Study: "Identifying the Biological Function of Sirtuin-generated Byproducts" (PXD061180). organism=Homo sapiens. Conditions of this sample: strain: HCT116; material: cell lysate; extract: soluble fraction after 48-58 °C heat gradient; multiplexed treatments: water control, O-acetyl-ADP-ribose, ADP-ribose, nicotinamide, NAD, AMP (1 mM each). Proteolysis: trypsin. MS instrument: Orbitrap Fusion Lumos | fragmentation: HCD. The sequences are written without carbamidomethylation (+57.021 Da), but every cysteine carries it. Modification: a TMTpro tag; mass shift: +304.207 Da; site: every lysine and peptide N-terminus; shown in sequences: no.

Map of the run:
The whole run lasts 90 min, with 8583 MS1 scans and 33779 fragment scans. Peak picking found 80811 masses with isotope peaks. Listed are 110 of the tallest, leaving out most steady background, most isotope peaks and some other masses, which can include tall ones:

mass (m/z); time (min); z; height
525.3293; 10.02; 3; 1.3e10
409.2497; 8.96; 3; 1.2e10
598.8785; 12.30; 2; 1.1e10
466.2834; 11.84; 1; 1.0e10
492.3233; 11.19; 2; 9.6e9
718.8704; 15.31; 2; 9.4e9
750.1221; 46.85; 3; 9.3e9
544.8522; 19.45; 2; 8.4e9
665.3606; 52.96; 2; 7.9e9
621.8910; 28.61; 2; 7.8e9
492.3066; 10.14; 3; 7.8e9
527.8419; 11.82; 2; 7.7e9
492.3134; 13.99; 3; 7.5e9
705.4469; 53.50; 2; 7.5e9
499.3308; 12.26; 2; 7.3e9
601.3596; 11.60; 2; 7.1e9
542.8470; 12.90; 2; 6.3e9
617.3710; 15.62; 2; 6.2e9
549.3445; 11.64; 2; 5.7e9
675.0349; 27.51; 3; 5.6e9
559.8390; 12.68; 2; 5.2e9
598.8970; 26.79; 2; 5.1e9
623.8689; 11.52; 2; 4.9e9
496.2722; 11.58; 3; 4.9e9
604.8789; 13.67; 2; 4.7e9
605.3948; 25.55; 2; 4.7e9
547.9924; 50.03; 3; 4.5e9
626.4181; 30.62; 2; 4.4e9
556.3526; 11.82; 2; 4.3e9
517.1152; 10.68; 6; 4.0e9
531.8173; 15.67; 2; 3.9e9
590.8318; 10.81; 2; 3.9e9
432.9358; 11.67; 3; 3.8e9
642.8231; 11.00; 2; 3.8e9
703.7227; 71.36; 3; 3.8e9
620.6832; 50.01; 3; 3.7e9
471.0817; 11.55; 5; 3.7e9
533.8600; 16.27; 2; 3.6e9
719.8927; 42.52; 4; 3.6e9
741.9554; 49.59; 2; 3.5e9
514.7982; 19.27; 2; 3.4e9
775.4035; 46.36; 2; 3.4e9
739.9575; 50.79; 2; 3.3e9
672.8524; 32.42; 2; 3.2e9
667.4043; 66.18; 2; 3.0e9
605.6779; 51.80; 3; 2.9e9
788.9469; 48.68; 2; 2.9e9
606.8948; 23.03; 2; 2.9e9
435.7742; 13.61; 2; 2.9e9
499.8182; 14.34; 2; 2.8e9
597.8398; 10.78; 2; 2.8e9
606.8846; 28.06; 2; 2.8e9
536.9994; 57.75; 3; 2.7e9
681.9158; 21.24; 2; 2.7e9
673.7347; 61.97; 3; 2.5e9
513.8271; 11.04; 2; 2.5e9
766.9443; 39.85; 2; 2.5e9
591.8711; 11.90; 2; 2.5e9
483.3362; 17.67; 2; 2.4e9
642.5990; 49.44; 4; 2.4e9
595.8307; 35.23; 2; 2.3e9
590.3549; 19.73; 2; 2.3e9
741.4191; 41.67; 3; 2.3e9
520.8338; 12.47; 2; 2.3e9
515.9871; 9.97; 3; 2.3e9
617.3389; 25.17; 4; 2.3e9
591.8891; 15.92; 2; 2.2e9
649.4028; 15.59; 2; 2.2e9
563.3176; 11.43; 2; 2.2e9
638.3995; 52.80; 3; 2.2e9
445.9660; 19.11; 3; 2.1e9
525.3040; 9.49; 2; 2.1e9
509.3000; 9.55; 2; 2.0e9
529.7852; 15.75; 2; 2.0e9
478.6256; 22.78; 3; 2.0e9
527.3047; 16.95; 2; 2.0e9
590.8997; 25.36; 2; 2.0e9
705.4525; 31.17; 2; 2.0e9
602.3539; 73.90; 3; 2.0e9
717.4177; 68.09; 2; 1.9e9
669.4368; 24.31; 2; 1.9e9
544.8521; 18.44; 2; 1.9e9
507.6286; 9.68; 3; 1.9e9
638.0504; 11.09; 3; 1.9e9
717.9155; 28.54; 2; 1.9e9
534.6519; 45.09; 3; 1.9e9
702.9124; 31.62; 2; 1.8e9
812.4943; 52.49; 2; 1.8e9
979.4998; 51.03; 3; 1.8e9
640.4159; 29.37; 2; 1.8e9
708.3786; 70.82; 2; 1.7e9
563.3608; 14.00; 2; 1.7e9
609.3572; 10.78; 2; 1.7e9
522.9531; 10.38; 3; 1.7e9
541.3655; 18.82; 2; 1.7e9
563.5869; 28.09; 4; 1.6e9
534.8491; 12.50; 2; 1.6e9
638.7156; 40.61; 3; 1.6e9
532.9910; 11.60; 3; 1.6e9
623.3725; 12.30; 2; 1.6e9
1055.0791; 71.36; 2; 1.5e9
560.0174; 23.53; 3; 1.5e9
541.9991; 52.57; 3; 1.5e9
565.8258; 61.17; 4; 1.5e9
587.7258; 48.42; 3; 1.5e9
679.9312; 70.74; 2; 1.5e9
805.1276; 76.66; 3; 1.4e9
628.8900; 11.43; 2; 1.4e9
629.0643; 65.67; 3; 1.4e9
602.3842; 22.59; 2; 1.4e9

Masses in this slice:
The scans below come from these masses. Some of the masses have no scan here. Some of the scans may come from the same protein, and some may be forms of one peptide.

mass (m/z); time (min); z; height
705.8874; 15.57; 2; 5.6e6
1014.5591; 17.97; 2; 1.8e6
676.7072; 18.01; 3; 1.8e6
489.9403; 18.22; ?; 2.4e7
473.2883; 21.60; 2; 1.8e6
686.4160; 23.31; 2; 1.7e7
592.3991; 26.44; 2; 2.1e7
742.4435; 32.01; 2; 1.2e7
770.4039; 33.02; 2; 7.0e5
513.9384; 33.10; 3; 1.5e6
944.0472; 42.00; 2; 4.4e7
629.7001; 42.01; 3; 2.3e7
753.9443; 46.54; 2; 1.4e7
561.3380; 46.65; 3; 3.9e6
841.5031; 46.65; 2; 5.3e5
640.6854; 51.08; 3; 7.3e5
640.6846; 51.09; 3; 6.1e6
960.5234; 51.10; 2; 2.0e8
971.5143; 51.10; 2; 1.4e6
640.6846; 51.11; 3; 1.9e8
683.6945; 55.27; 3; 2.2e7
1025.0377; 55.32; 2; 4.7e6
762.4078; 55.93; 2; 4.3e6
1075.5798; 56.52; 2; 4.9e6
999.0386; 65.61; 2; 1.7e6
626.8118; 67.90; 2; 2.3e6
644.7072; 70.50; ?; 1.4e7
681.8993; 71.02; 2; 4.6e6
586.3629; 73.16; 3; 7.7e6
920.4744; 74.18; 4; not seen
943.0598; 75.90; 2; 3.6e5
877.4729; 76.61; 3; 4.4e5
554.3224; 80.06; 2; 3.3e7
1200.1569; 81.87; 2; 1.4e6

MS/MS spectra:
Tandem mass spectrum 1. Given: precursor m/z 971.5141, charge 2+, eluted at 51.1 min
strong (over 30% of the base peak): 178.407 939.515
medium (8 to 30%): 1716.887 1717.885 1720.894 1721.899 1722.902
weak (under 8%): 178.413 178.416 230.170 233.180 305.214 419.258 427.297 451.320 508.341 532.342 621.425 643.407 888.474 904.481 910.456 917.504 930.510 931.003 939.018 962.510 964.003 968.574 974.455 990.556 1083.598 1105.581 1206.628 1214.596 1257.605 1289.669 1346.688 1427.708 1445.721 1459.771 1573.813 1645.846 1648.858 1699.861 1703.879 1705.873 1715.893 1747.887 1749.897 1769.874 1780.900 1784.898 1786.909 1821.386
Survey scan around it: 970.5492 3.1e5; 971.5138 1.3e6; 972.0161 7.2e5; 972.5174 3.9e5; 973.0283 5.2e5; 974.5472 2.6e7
Sequences that fit:
1. NLGM(ox)TDAFELGK with a sodium ion in place of a proton (+21.982 Da); the site is not settled (confidence 0.40)
From: Serpin B6 (SERPINB6, P35237), if the peptide is right
Labelled peaks:
  451.320 y1 +K
  508.341 y2 +G
  621.425 y3 +L
  990.556 y6 +AFE(na)
  1105.581 y7 +D
  1206.628 y8 +T
  419.258 b1 +N
  532.342 b2 +L
  1289.669 y9-CH4SO
  1346.688 y10-CH4SO
  1459.771 y11-CH4SO
  888.474 b6-CH4SO
  1257.605 b9-CH4SO
  1427.708 b11-CH4SO
  939.515 prec-CH4SO^2+
  962.510 prec-H2O^2+
  305.214 whole tag

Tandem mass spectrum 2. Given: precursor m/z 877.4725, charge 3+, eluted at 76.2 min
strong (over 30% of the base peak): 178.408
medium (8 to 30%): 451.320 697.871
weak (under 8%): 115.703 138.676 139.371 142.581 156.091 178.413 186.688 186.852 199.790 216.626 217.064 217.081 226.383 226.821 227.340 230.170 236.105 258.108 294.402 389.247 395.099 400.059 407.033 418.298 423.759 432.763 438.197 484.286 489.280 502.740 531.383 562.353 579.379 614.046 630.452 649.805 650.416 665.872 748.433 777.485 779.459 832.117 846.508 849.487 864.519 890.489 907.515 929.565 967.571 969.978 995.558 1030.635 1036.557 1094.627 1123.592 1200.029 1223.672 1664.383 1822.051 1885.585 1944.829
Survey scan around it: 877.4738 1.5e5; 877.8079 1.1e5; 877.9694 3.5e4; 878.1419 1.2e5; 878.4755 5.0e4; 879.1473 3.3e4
Sequences that fit:
1. LIVM(ox)SMVENGLSEQEAQK (confidence 0.99)
From: NAD-dependent malic enzyme, mitochondrial (ME2, P23368)
Labelled peaks:
  451.320 y1 +K
  579.379 y2 +Q
  650.416 y3 +A
  779.459 y4 +E
  907.515 y5 +Q
  1036.557 y6 +E
  1123.592 y7 +S
  418.298 b1 +L
  531.383 b2 +I
  630.452 b3 +V
  777.485 b4 +M(ox)
  864.519 b5 +S
  995.558 b6 +M
  1094.627 b7 +V
  1223.672 b8 +E
  562.353 y2-NH3
  890.489 y5-NH3
  846.508 b5-H2O
  1030.635 b7-CH4SO
  967.571 a6

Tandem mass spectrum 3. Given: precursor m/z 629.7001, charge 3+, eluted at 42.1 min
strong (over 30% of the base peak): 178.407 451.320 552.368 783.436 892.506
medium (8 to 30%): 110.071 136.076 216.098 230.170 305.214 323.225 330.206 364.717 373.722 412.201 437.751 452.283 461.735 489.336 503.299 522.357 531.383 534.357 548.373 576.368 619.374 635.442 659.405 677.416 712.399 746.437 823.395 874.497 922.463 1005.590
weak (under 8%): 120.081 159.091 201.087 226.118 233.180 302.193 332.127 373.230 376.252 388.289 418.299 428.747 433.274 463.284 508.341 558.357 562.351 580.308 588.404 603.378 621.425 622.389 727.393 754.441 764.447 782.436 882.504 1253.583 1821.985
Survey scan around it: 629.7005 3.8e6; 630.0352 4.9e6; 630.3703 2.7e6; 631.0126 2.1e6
Sequences that fit:
1. ALSTSQLVACTK (confidence 0.99)
From: Talin-1 (TLN1, Q9Y490)
Labelled peaks:
  451.320 y1 +K
  552.368 y2 +T
  712.399 y3 +C
  783.436 y4 +A
  882.504 y5 +V
  376.252 b1 +A
  489.336 b2 +L
  576.368 b3 +S
  677.416 b4 +T
  764.447 b5 +S
  892.506 b6 +Q
  1005.590 b7 +L
  534.357 y2-H2O
  558.357 b3-H2O
  659.405 b4-H2O
  746.437 b5-H2O
  874.497 b6-H2O
  548.373 a3
  305.214 whole tag

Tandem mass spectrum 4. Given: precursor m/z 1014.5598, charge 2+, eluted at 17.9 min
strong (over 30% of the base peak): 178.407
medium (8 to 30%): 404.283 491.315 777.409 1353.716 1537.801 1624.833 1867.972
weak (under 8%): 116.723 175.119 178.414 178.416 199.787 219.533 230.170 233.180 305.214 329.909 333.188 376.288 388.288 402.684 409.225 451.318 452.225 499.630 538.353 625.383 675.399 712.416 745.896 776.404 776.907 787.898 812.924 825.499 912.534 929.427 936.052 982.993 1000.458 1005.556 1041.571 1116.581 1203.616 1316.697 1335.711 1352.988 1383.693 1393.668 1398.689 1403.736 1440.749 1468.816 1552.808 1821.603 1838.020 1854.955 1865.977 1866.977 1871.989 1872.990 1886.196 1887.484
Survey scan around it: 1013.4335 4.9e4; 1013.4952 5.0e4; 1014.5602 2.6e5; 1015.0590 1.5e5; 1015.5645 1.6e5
Sequences that fit:
1. VSPSPSQESLSSSK (confidence 0.99)
From: WD repeat-containing protein 44 (WDR44, Q5JSH3)
Labelled peaks:
  451.318 y1 +K
  538.353 y2 +S
  625.383 y3 +S
  712.416 y4 +S
  825.499 y5 +L
  912.534 y6 +S
  1041.571 y7 +E
  1353.716 y10 +PSQ
  1440.749 y11 +S
  1537.801 y12 +P
  1624.833 y13 +S
  812.924 y13^2+
  404.283 b1 +V
  491.315 b2 +S
  675.399 b4 +PS
  1116.581 b8
  1203.616 b9 +S
  1316.697 b10 +L
  1403.736 b11 +S
  1335.711 y10-H2O
  376.288 a1
  1005.556 prec-H2O^2+
  305.214 whole tag

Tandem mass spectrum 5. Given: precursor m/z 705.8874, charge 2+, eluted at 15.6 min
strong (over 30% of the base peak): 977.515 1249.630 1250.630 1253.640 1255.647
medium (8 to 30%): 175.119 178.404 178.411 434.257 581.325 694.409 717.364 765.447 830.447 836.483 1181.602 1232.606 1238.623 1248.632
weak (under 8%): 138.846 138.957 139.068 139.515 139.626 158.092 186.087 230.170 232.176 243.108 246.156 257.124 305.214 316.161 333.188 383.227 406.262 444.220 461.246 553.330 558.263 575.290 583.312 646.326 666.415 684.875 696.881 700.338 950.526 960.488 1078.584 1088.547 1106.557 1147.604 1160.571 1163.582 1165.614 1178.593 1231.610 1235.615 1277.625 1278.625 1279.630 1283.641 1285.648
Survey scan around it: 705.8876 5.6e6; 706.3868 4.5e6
Sequences that fit:
1. EFIAANQSAR (confidence 0.99)
From: Inositol-3-phosphate synthase 1 (ISYNA1, Q9NPH2)
Labelled peaks:
  175.119 y1 +R
  246.156 y2 +A
  333.188 y3 +S
  461.246 y4 +Q
  575.290 y5 +N
  646.326 y6 +A
  717.364 y7 +A
  830.447 y8 +I
  977.515 y9 +F
  434.257 b1 +E
  581.325 b2 +F
  694.409 b3 +I
  765.447 b4 +A
  836.483 b5 +A
  950.526 b6 +N
  1078.584 b7 +Q
  1165.614 b8 +S
  158.092 y1-NH3
  316.161 y3-NH3
  444.220 y4-NH3
  558.263 y5-NH3
  700.338 y7-NH3
  960.488 y9-NH3
  1147.604 b8-H2O
  406.262 a1
  553.330 a2
  666.415 a3
  696.881 prec-H2O^2+
  257.124 internal-AAN
  305.214 whole tag

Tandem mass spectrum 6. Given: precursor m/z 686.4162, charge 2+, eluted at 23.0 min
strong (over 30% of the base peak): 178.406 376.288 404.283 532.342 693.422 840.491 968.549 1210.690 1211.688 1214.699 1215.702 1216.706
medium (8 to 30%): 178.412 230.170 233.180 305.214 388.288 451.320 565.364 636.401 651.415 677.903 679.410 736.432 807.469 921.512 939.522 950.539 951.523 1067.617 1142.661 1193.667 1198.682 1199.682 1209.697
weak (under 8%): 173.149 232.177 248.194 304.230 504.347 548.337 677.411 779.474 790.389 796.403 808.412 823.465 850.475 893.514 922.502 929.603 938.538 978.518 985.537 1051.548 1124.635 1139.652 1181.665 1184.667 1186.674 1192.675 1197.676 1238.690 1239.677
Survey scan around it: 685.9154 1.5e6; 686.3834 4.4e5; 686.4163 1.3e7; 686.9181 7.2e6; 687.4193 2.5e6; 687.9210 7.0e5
Sequences that fit:
1. VQFGANK (confidence 0.99)
From: Ubiquitin-conjugating enzyme E2 Q2 (UBE2Q2, Q8WVN8) (or a close relative)
Labelled peaks:
  451.320 y1 +K
  565.364 y2 +N
  636.401 y3 +A
  693.422 y4 +G
  840.491 y5 +F
  968.549 y6 +Q
  404.283 b1 +V
  532.342 b2 +Q
  679.410 b3 +F
  736.432 b4 +G
  807.469 b5 +A
  921.512 b6 +N
  548.337 y2-NH3
  823.465 y5-NH3
  951.523 y6-NH3
  376.288 a1
  504.347 a2
  651.415 a3
  779.474 a5
  893.514 a6
  677.411 prec-H2O^2+
  677.903 prec-NH3^2+
  305.214 whole tag

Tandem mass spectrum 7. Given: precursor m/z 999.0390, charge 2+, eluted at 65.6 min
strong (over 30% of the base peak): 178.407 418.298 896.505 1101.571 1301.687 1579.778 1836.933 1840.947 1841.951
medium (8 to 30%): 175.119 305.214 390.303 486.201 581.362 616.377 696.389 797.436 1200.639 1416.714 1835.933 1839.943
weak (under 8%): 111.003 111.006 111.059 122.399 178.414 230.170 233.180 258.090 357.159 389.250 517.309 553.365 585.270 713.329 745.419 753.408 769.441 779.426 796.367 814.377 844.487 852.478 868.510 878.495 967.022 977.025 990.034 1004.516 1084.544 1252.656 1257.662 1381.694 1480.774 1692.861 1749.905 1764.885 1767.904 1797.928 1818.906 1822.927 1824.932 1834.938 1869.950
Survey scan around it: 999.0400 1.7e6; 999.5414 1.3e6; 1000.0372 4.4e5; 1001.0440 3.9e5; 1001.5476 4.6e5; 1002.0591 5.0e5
Sequences that fit:
1. LYDTVPCVEVQTLR (confidence 0.99)
From: F-box/WD repeat-containing protein 5 (FBXW5, Q969U6)
Labelled peaks:
  175.119 y1 +R
  389.250 y3 +TL
  517.309 y4 +Q
  616.377 y5 +V
  745.419 y6 +E
  844.487 y7 +V
  1004.516 y8 +C
  1101.571 y9 +P
  1200.639 y10 +V
  1301.687 y11 +T
  1416.714 y12 +D
  1579.778 y13 +Y
  418.298 b1 +L
  581.362 b2 +Y
  696.389 b3 +D
  797.436 b4 +T
  896.505 b5 +V
  1252.656 b8 +PCV
  1381.694 b9 +E
  1480.774 b10 +V
  1084.544 y9-NH3
  779.426 b4-H2O
  878.495 b5-H2O
  1692.861 b12-NH3
  390.303 a1
  553.365 a2
  769.441 a4
  868.510 a5
  990.034 prec-H2O^2+
  258.090 internal-PC
  357.159 internal-VPC
  486.201 internal-PCVE
  585.270 internal-PCVEV
  713.329 internal-PCVEVQ
  305.214 whole tag

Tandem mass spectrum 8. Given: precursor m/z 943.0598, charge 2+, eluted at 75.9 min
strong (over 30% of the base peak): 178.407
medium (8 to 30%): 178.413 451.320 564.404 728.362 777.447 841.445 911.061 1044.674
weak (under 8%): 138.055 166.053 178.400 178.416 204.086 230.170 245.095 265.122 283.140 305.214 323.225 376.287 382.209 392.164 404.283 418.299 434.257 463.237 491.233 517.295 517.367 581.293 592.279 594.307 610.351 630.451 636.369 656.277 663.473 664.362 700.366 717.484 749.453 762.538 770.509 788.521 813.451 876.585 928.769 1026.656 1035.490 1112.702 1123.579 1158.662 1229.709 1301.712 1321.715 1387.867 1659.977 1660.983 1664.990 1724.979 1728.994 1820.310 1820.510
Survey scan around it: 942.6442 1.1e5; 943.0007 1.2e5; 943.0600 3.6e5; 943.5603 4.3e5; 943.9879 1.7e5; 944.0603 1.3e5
Sequences that fit:
1. EM(ox)FIPANVVLK (confidence 0.99)
From: Protein Hikeshi (HIKESHI, Q53FT3)
Labelled peaks:
  451.320 y1 +K
  564.404 y2 +L
  663.473 y3 +V
  762.538 y4 +V
  876.585 y5 +N
  1044.674 y7 +PA
  434.257 b1 +E
  581.293 b2 +M(ox)
  728.362 b3 +F
  841.445 b4 +I
  1123.579 b7 +PAN
  1321.715 b9 +VV
  1387.867 y10-CH4SO
  517.295 b2-CH4SO
  664.362 b3-CH4SO
  777.447 b4-CH4SO
  700.366 a3
  813.451 a4
  911.061 prec-CH4SO^2+
  283.140 internal-PAN
  382.209 internal-PANV
  305.214 whole tag

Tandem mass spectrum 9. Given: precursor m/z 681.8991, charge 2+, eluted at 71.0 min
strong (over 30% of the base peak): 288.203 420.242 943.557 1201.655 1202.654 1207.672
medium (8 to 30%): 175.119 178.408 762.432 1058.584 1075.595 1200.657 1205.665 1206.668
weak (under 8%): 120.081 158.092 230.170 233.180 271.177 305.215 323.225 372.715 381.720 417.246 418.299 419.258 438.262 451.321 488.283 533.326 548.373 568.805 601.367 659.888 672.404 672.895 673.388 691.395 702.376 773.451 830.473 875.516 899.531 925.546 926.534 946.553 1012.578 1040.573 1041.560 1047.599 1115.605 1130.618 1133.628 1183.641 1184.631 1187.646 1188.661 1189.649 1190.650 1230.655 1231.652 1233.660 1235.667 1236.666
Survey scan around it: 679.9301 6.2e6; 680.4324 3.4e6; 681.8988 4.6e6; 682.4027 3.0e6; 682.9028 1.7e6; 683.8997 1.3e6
Sequences that fit:
1. N(deam)LGTALAELR (confidence 0.99)
From: Talin-1 (TLN1, Q9Y490)
Labelled peaks:
  175.119 y1 +R
  288.203 y2 +L
  417.246 y3 +E
  488.283 y4 +A
  601.367 y5 +L
  672.404 y6 +A
  773.451 y7 +T
  830.473 y8 +G
  943.557 y9 +L
  420.242 b1 +N(deam)
  533.326 b2 +L
  691.395 b4 +GT
  762.432 b5 +A
  875.516 b6 +L
  946.553 b7 +A
  1075.595 b8 +E
  158.092 y1-NH3
  271.177 y2-NH3
  925.546 y9-H2O
  926.534 y9-NH3
  1047.599 a8
  672.895 prec-H2O^2+
  673.388 prec-NH3^2+
  305.215 whole tag

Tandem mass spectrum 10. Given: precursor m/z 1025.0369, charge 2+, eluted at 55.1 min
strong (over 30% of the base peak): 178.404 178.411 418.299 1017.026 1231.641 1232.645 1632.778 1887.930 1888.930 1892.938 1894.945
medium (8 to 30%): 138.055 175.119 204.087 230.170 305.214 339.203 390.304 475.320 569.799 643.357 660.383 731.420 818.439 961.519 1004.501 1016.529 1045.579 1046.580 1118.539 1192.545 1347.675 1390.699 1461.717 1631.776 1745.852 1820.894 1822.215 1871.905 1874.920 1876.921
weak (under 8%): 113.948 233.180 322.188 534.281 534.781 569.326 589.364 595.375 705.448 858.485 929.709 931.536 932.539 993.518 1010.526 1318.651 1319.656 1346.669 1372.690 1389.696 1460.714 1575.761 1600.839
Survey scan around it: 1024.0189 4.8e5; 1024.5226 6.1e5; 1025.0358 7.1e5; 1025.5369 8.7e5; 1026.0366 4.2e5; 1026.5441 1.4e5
Sequences that fit:
1. LGNNDGENLSAPLQFR (confidence 0.99)
From: Inositol-3-phosphate synthase 1 (ISYNA1, Q9NPH2)
Labelled peaks:
  175.119 y1 +R
  322.188 y2 +F
  660.383 y5 +PLQ
  731.420 y6 +A
  931.536 y8 +LS
  1045.579 y9 +N
  1346.669 y12 +DGE
  1460.714 y13 +N
  1631.776 y15 +GN
  418.299 b1 +L
  475.320 b2 +G
  589.364 b3 +N
  818.439 b5 +ND
  1004.501 b7 +GE
  1118.539 b8 +N
  1318.651 b10 +LS
  1389.696 b11 +A
  643.357 y5-NH3
  390.304 a1
  1016.529 prec-NH3^2+
  339.203 internal-PLQ
  305.214 whole tag
  1017.026 prec-NH3^2+ isotope
  1319.656 b10 isotope
  1347.675 y12 isotope
  1390.699 b11 isotope
  1461.717 y13 isotope

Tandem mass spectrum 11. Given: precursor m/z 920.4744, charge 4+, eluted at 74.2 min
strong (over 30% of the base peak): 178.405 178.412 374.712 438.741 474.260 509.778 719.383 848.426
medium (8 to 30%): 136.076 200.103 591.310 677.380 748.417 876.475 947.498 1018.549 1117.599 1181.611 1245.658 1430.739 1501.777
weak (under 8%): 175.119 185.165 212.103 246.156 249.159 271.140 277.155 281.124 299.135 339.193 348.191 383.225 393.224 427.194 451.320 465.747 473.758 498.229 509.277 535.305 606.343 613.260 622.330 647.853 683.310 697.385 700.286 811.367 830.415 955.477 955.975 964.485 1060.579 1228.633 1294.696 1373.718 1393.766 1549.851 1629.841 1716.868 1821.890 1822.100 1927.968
Sequences that fit:
1. TEAAAQAAYLVGVSDPNSQAGQQGLVEPTQFAR (confidence 0.99)
From: Talin-1 (TLN1, Q9Y490)
Labelled peaks:
  175.119 y1 +R
  246.156 y2 +A
  393.224 y3 +F
  622.330 y5 +TQ
  719.383 y6 +P
  848.426 y7 +E
  1060.579 y9 +LV
  1117.599 y10 +G
  1245.658 y11 +Q
  1373.718 y12 +Q
  1430.739 y13 +G
  1501.777 y14 +A
  1629.841 y15 +Q
  1716.868 y16 +S
  1927.968 y18 +PN
  964.485 y18^2+
  535.305 b2 +TE
  606.343 b3 +A
  677.380 b4 +A
  748.417 b5 +A
  876.475 b6 +Q
  1018.549 b8 +AA
  1181.611 b9 +Y
  1294.696 b10 +L
  1393.766 b11 +V
  1549.851 b13 +GV
  830.415 y7-H2O
  1228.633 y11-NH3
  955.477 y18-H2O^2+
  955.975 y18-NH3^2+
  200.103 internal-AQ
  212.103 internal-PN
  249.159 internal-YL-CO
  271.140 internal-AAQ
  277.155 internal-YL
  281.124 internal-PNS-H2O
  299.135 internal-PNS
  348.191 internal-AYL
  427.194 internal-PNSQ
  498.229 internal-PNSQA
  136.076 Imm-Y

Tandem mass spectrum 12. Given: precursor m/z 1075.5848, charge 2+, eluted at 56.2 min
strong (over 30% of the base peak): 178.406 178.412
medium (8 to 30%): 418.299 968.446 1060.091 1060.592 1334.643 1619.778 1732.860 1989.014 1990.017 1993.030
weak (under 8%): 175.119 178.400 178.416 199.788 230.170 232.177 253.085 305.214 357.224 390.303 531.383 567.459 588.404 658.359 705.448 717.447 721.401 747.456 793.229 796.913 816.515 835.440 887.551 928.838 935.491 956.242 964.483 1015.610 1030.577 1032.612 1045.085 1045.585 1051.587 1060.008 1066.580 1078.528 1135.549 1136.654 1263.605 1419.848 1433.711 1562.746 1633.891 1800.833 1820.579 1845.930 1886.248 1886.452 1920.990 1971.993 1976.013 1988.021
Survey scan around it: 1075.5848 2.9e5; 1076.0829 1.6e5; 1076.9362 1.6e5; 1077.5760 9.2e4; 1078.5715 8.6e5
Sequences that fit:
1. LLGEVAQGNENYAGIAAR (confidence 0.99)
From: Talin-1 (TLN1, Q9Y490)
Labelled peaks:
  175.119 y1 +R
  721.401 y7
  835.440 y8 +N
  964.483 y9 +E
  1078.528 y10 +N
  1135.549 y11 +G
  1263.605 y12 +Q
  1334.643 y13 +A
  1433.711 y14 +V
  1562.746 y15 +E
  1619.778 y16 +G
  1732.860 y17 +L
  418.299 b1 +L
  531.383 b2 +L
  588.404 b3 +G
  717.447 b4 +E
  816.515 b5 +V
  887.551 b6 +A
  1015.610 b7 +Q
  390.303 a1
  1066.580 prec-H2O^2+
  305.214 whole tag

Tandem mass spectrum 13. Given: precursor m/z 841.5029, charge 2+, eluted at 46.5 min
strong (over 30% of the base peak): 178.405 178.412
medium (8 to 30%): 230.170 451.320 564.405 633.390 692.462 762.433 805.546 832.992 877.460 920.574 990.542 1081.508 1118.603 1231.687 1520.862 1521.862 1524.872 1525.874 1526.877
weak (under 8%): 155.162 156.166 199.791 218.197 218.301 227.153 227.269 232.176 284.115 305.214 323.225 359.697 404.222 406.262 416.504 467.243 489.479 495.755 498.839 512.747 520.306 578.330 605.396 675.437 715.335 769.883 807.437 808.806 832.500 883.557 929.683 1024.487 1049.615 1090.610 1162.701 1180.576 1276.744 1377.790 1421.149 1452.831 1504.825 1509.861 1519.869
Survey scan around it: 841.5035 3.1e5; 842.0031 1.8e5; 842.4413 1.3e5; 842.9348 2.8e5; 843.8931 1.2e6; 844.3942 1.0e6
Sequences that fit:
1. TNIEDLQIK (confidence 0.99)
From: Lysine-specific demethylase RSBN1L (RSBN1L, Q6PCB5)
Labelled peaks:
  451.320 y1 +K
  564.405 y2 +I
  692.462 y3 +Q
  805.546 y4 +L
  920.574 y5 +D
  1049.615 y6 +E
  1162.701 y7 +I
  1276.744 y8 +N
  406.262 b1 +T
  520.306 b2 +N
  633.390 b3 +I
  762.433 b4 +E
  877.460 b5 +D
  990.542 b6 +L
  1118.603 b7 +Q
  1231.687 b8 +I
  675.437 y3-NH3
  605.396 a3
  1090.610 a7
  832.500 prec-H2O^2+
  832.992 prec-NH3^2+
  305.214 whole tag

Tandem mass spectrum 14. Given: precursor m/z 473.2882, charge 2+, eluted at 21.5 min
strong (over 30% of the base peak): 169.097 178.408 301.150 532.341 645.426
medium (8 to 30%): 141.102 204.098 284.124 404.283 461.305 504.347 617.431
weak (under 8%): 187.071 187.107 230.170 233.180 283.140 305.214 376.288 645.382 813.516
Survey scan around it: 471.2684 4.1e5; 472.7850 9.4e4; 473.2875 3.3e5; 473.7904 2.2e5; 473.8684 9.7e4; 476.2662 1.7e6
Sequences that fit:
1. VGAIPAN (confidence 0.99)
From: Talin-1 (TLN1, Q9Y490)
Labelled peaks:
  204.098 y2 +AN
  301.150 y3 +P
  404.283 b1 +V
  461.305 b2 +G
  532.341 b3 +A
  645.426 b4 +I
  813.516 b6 +PA
  187.071 y2-NH3
  283.140 y3-H2O
  284.124 y3-NH3
  376.288 a1
  504.347 a3
  617.431 a4
  141.102 internal-PA-CO
  169.097 internal-PA
  305.214 whole tag

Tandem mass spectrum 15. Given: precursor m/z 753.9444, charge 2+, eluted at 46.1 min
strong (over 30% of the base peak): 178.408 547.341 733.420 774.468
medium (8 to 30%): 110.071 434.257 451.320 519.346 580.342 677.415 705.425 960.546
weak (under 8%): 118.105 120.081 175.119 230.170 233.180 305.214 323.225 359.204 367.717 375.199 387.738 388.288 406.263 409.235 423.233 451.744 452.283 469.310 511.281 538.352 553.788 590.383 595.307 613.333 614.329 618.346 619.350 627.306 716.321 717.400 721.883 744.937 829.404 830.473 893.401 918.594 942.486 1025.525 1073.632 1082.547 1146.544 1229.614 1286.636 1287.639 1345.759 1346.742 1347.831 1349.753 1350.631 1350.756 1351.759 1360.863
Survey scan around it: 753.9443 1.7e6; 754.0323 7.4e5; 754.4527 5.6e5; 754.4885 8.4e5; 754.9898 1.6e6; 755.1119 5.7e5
Sequences that fit:
1. ELWPPEK (confidence 0.90)
From: Protein PET100 homolog, mitochondrial (PET100, P0DJ07)
Labelled peaks:
  451.320 y1 +K
  677.415 y3 +PE
  774.468 y4 +P
  387.738 y4^2+
  960.546 y5 +W
  1073.632 y6 +L
  434.257 b1 +E
  547.341 b2 +L
  733.420 b3 +W
  830.473 b4 +P
  406.263 a1
  519.346 a2
  705.425 a3
  744.937 prec-H2O^2+
  305.214 whole tag

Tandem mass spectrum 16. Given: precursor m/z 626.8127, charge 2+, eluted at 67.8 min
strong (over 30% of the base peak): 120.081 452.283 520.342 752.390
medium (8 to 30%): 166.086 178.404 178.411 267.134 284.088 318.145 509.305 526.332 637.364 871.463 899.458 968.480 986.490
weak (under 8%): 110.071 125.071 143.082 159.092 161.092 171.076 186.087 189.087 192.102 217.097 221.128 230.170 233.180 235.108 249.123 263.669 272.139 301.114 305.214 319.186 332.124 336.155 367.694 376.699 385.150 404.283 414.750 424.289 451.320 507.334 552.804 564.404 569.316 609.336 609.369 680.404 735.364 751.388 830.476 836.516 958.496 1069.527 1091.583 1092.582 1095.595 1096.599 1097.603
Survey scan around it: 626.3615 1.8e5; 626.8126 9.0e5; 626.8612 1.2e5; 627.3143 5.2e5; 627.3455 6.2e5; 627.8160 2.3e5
Sequences that fit:
1. FGQDFSTF (confidence 0.99)
From: Talin-1 (TLN1, Q9Y490)
Labelled peaks:
  166.086 y1 +F
  267.134 y2 +T
  452.283 b1 +F
  509.305 b2 +G
  637.364 b3 +Q
  752.390 b4 +D
  899.458 b5 +F
  986.490 b6 +S
  249.123 y2-H2O
  336.155 y3-H2O
  735.364 b4-NH3
  968.480 b6-H2O
  1069.527 b7-H2O
  424.289 a1
  609.369 a3
  871.463 a5
  958.496 a6
  161.092 internal-ST-CO
  171.076 internal-ST-H2O
  186.087 internal-GQ
  189.087 internal-ST
  217.097 internal-FS-H2O
  235.108 internal-FS
  301.114 internal-GQD
  120.081 Imm-F
  305.214 whole tag

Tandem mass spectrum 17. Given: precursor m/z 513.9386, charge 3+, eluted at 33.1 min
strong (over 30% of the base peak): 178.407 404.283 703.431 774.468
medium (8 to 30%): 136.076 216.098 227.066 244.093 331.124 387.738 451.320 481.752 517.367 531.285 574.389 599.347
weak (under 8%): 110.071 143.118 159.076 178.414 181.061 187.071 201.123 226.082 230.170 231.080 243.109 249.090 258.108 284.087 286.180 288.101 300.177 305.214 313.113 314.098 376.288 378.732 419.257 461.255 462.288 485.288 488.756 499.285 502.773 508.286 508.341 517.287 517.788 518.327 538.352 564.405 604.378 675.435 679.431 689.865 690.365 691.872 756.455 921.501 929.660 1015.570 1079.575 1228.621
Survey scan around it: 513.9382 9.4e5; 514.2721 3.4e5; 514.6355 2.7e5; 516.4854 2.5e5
Sequences that fit:
1. VLGEAM(ox)TGISQN (confidence 0.99)
From: Talin-1 (TLN1, Q9Y490)
Labelled peaks:
  404.283 b1 +V
  517.367 b2 +L
  574.389 b3 +G
  703.431 b4 +E
  774.468 b5 +A
  921.501 b6 +M(ox)
  1079.575 b8 +TG
  243.109 y2-H2O
  244.093 y2-NH3
  331.124 y3-NH3
  756.455 b5-H2O
  1015.570 b8-CH4SO
  376.288 a1
  675.435 a4
  258.108 internal-GEA
  305.214 whole tag

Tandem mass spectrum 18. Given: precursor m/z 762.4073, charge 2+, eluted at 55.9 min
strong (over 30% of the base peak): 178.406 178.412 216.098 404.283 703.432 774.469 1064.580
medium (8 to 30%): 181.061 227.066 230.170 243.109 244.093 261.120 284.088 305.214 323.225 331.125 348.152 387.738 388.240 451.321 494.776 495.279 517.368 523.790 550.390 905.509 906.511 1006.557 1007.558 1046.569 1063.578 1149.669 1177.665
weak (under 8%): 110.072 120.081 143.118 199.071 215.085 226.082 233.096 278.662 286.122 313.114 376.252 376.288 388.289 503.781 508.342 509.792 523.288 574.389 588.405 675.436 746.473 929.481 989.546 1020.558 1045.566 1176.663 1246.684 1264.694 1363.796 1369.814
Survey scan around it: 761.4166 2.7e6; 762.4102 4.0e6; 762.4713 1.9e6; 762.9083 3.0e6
Compared with scan 17, this peptide measures about 15.99 Da lighter. Shared peaks include that scan's b1, b2, b3, b4 and b5. Moved by the same mass: scan 17's b6 to 905.509, b8 to 1063.578.
Sequences that fit:
1. VLGEAMTGISQN (confidence 0.99)
From: Talin-1 (TLN1, Q9Y490)
Labelled peaks:
  261.120 y2 +QN
  348.152 y3 +S
  404.283 b1 +V
  517.368 b2 +L
  574.389 b3 +G
  703.432 b4 +E
  774.469 b5 +A
  905.509 b6 +M
  1006.557 b7 +T
  1063.578 b8 +G
  1176.663 b9 +I
  243.109 y2-H2O
  244.093 y2-NH3
  331.125 y3-NH3
  1045.566 b8-H2O
  376.288 a1
  675.436 a4
  746.473 a5
  305.214 whole tag

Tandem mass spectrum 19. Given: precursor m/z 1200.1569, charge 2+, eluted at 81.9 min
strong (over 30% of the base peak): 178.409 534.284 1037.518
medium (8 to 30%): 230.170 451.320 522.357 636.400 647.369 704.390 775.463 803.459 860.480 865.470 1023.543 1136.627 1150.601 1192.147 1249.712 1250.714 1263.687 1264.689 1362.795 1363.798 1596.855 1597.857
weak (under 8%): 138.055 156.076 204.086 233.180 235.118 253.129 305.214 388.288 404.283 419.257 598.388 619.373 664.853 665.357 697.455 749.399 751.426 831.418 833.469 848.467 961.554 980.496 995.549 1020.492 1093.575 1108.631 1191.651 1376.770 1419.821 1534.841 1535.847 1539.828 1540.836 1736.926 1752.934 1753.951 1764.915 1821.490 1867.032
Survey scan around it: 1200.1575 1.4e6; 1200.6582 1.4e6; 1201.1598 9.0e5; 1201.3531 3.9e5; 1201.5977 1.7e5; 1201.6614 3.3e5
Sequences that fit:
1. NDLGVGYLLIGDNDNAK (confidence 0.99)
From: Aspartyl/asparaginyl beta-hydroxylase (ASPH, Q12797)
Labelled peaks:
  451.320 y1 +K
  522.357 y2 +A
  636.400 y3 +N
  751.426 y4 +D
  865.470 y5 +N
  980.496 y6 +D
  1037.518 y7 +G
  1150.601 y8 +I
  1263.687 y9 +L
  1376.770 y10 +L
  1539.828 y11 +Y
  1596.855 y12 +G
  848.467 y13^2+ +V
  1752.934 y14 +G
  419.257 b1 +N
  534.284 b2 +D
  647.369 b3 +L
  704.390 b4 +G
  803.459 b5 +V
  860.480 b6 +G
  1023.543 b7 +Y
  1136.627 b8 +L
  1249.712 b9 +L
  1362.795 b10 +I
  1419.821 b11 +G
  1534.841 b12 +D
  1020.492 y7-NH3
  619.373 a3
  775.463 a5
  995.549 a7
  1108.631 a8
  1191.651 prec-NH3^2+
  305.214 whole tag
  1192.147 prec-NH3^2+ isotope
  1250.714 b9 isotope
  1264.689 y9 isotope
  1363.798 b10 isotope
  1535.847 b12 isotope
  1540.836 y11 isotope
  1597.857 y12 isotope

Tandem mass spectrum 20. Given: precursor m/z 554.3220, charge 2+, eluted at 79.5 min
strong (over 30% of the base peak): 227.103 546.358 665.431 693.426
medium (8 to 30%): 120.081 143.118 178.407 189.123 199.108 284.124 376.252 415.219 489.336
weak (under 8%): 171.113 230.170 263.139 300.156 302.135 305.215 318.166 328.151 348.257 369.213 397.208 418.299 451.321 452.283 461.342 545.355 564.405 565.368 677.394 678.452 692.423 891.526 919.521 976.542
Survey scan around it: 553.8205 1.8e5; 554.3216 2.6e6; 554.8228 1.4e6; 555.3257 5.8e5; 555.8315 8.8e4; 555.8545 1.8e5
Sequences that fit:
1. ALGFPEGL (confidence 0.99)
From: UV excision repair protein RAD23 homolog B (RAD23B, P54727)
Labelled peaks:
  189.123 y2 +GL
  318.166 y3 +E
  415.219 y4 +P
  376.252 b1 +A
  489.336 b2 +L
  546.358 b3 +G
  693.426 b4 +F
  919.521 b6 +PE
  976.542 b7 +G
  171.113 y2-H2O
  300.156 y3-H2O
  397.208 y4-H2O
  348.257 a1
  461.342 a2
  665.431 a4
  891.526 a6
  199.108 internal-PE-CO
  227.103 internal-PE
  284.124 internal-PEG
  120.081 Imm-F
  305.215 whole tag

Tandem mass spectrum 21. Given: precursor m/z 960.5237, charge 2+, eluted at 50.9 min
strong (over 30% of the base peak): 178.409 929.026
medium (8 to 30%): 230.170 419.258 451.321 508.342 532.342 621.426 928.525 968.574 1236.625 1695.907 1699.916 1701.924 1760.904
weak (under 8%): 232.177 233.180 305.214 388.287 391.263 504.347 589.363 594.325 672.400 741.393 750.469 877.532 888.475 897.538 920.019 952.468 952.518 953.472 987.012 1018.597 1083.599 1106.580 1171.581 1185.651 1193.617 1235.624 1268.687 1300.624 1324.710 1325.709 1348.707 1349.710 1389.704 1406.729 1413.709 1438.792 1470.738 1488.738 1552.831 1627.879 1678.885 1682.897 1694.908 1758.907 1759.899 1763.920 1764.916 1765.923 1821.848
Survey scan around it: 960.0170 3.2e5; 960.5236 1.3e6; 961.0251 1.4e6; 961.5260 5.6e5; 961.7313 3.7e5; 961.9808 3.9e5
Sequences that fit:
1. NLGM(ox)TDAFELGK (confidence 0.99)
From: Serpin B6 (SERPINB6, P35237)
Labelled peaks:
  451.321 y1 +K
  508.342 y2 +G
  621.426 y3 +L
  750.469 y4 +E
  897.538 y5 +F
  968.574 y6 +A
  1083.599 y7 +D
  419.258 b1 +N
  532.342 b2 +L
  589.363 b3 +G
  952.468 b6 +M(ox)TD
  1324.710 y10-CH4SO
  672.400 b4-CH4SO
  888.475 b6-CH4SO
  1106.580 b8-CH4SO
  1235.624 b9-CH4SO
  1348.707 b10-CH4SO
  391.263 a1
  504.347 a2
  928.525 prec-CH4SO^2+
  305.214 whole tag
  953.472 b6 isotope

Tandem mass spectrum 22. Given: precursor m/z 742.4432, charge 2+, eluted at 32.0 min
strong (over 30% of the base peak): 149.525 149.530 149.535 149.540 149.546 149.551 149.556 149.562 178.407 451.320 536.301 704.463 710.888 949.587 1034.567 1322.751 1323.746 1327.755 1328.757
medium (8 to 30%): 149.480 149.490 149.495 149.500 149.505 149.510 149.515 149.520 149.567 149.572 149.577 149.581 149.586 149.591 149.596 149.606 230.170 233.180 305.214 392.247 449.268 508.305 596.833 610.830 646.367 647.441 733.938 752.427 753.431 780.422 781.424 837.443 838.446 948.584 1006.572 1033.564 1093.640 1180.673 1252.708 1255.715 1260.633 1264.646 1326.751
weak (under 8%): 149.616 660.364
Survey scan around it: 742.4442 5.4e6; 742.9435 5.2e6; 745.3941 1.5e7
Sequences that fit:
1. SGSPFGPVK (confidence 0.99)
From: NAD-dependent malic enzyme, mitochondrial (ME2, P23368)
Labelled peaks:
  451.320 y1 +K
  647.441 y3 +PV
  704.463 y4 +G
  948.584 y6 +PF
  392.247 b1 +S
  449.268 b2 +G
  536.301 b3 +S
  780.422 b5 +PF
  837.443 b6 +G
  1033.564 b8 +PV
  508.305 a3
  752.427 a5
  305.214 whole tag

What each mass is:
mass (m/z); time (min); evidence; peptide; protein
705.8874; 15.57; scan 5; EFIAANQSAR; ISYNA1
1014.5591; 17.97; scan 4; VSPSPSQESLSSSK; WDR44
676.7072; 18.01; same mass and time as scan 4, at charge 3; VSPSPSQESLSSSK; WDR44
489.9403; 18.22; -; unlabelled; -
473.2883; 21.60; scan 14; VGAIPAN; TLN1
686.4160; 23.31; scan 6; VQFGANK; UBE2Q2 (or a close relative)
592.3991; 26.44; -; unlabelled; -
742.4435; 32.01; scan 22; SGSPFGPVK; ME2
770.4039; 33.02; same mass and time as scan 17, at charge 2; VLGEAM(ox)TGISQN; TLN1
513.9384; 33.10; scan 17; VLGEAM(ox)TGISQN; TLN1
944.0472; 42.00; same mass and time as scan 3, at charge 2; ALSTSQLVACTK; TLN1
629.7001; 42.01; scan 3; ALSTSQLVACTK; TLN1
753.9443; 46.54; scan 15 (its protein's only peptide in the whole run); ELWPPEK; PET100 (rests on one peptide)
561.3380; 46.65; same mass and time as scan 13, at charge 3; TNIEDLQIK; RSBN1L
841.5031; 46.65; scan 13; TNIEDLQIK; RSBN1L
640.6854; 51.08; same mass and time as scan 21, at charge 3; NLGM(ox)TDAFELGK; SERPINB6
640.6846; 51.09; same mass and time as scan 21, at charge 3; NLGM(ox)TDAFELGK; SERPINB6
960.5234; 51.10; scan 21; NLGM(ox)TDAFELGK; SERPINB6
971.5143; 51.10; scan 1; NLGM(ox)TDAFELGK, carrying a sodium ion in place of a proton (+21.982 Da) at an undetermined site (only a guess); SERPINB6, if the peptide is right
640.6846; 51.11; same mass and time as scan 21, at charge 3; NLGM(ox)TDAFELGK; SERPINB6
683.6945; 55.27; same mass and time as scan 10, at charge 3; LGNNDGENLSAPLQFR; ISYNA1
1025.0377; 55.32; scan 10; LGNNDGENLSAPLQFR; ISYNA1
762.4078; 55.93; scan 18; VLGEAMTGISQN; TLN1
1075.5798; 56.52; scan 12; LLGEVAQGNENYAGIAAR; TLN1
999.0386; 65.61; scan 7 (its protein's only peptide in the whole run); LYDTVPCVEVQTLR; FBXW5 (rests on one peptide)
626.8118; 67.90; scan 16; FGQDFSTF; TLN1
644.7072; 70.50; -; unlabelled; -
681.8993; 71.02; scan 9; N(deam)LGTALAELR; TLN1
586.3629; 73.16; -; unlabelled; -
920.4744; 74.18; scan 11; TEAAAQAAYLVGVSDPNSQAGQQGLVEPTQFAR; TLN1
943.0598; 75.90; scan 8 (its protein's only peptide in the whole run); EM(ox)FIPANVVLK; HIKESHI (rests on one peptide)
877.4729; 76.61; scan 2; LIVM(ox)SMVENGLSEQEAQK; ME2
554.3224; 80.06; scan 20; ALGFPEGL; RAD23B
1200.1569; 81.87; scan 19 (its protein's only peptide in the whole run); NDLGVGYLLIGDNDNAK; ASPH (rests on one peptide)

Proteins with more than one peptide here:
- Scans 2 and 22: 2 peptides of NAD-dependent malic enzyme, mitochondrial (ME2, P23368). These scans cover residues 322-339 and 445-453 of its 584 residues.
- Scans 3, 9, 11, 12, 14, 16, 17 and 18: 7 peptides of Talin-1 (TLN1, Q9Y490). These scans cover residues 710-721, 1026-1035, 1105-1122, 1274-1281, 1402-1413, 1437-1469 and 2376-2382 of its 2541 residues.
- Scans 5 and 10: 2 peptides of Inositol-3-phosphate synthase 1 (ISYNA1, Q9NPH2). These scans cover residues 182-191 and 335-350 of its 558 residues.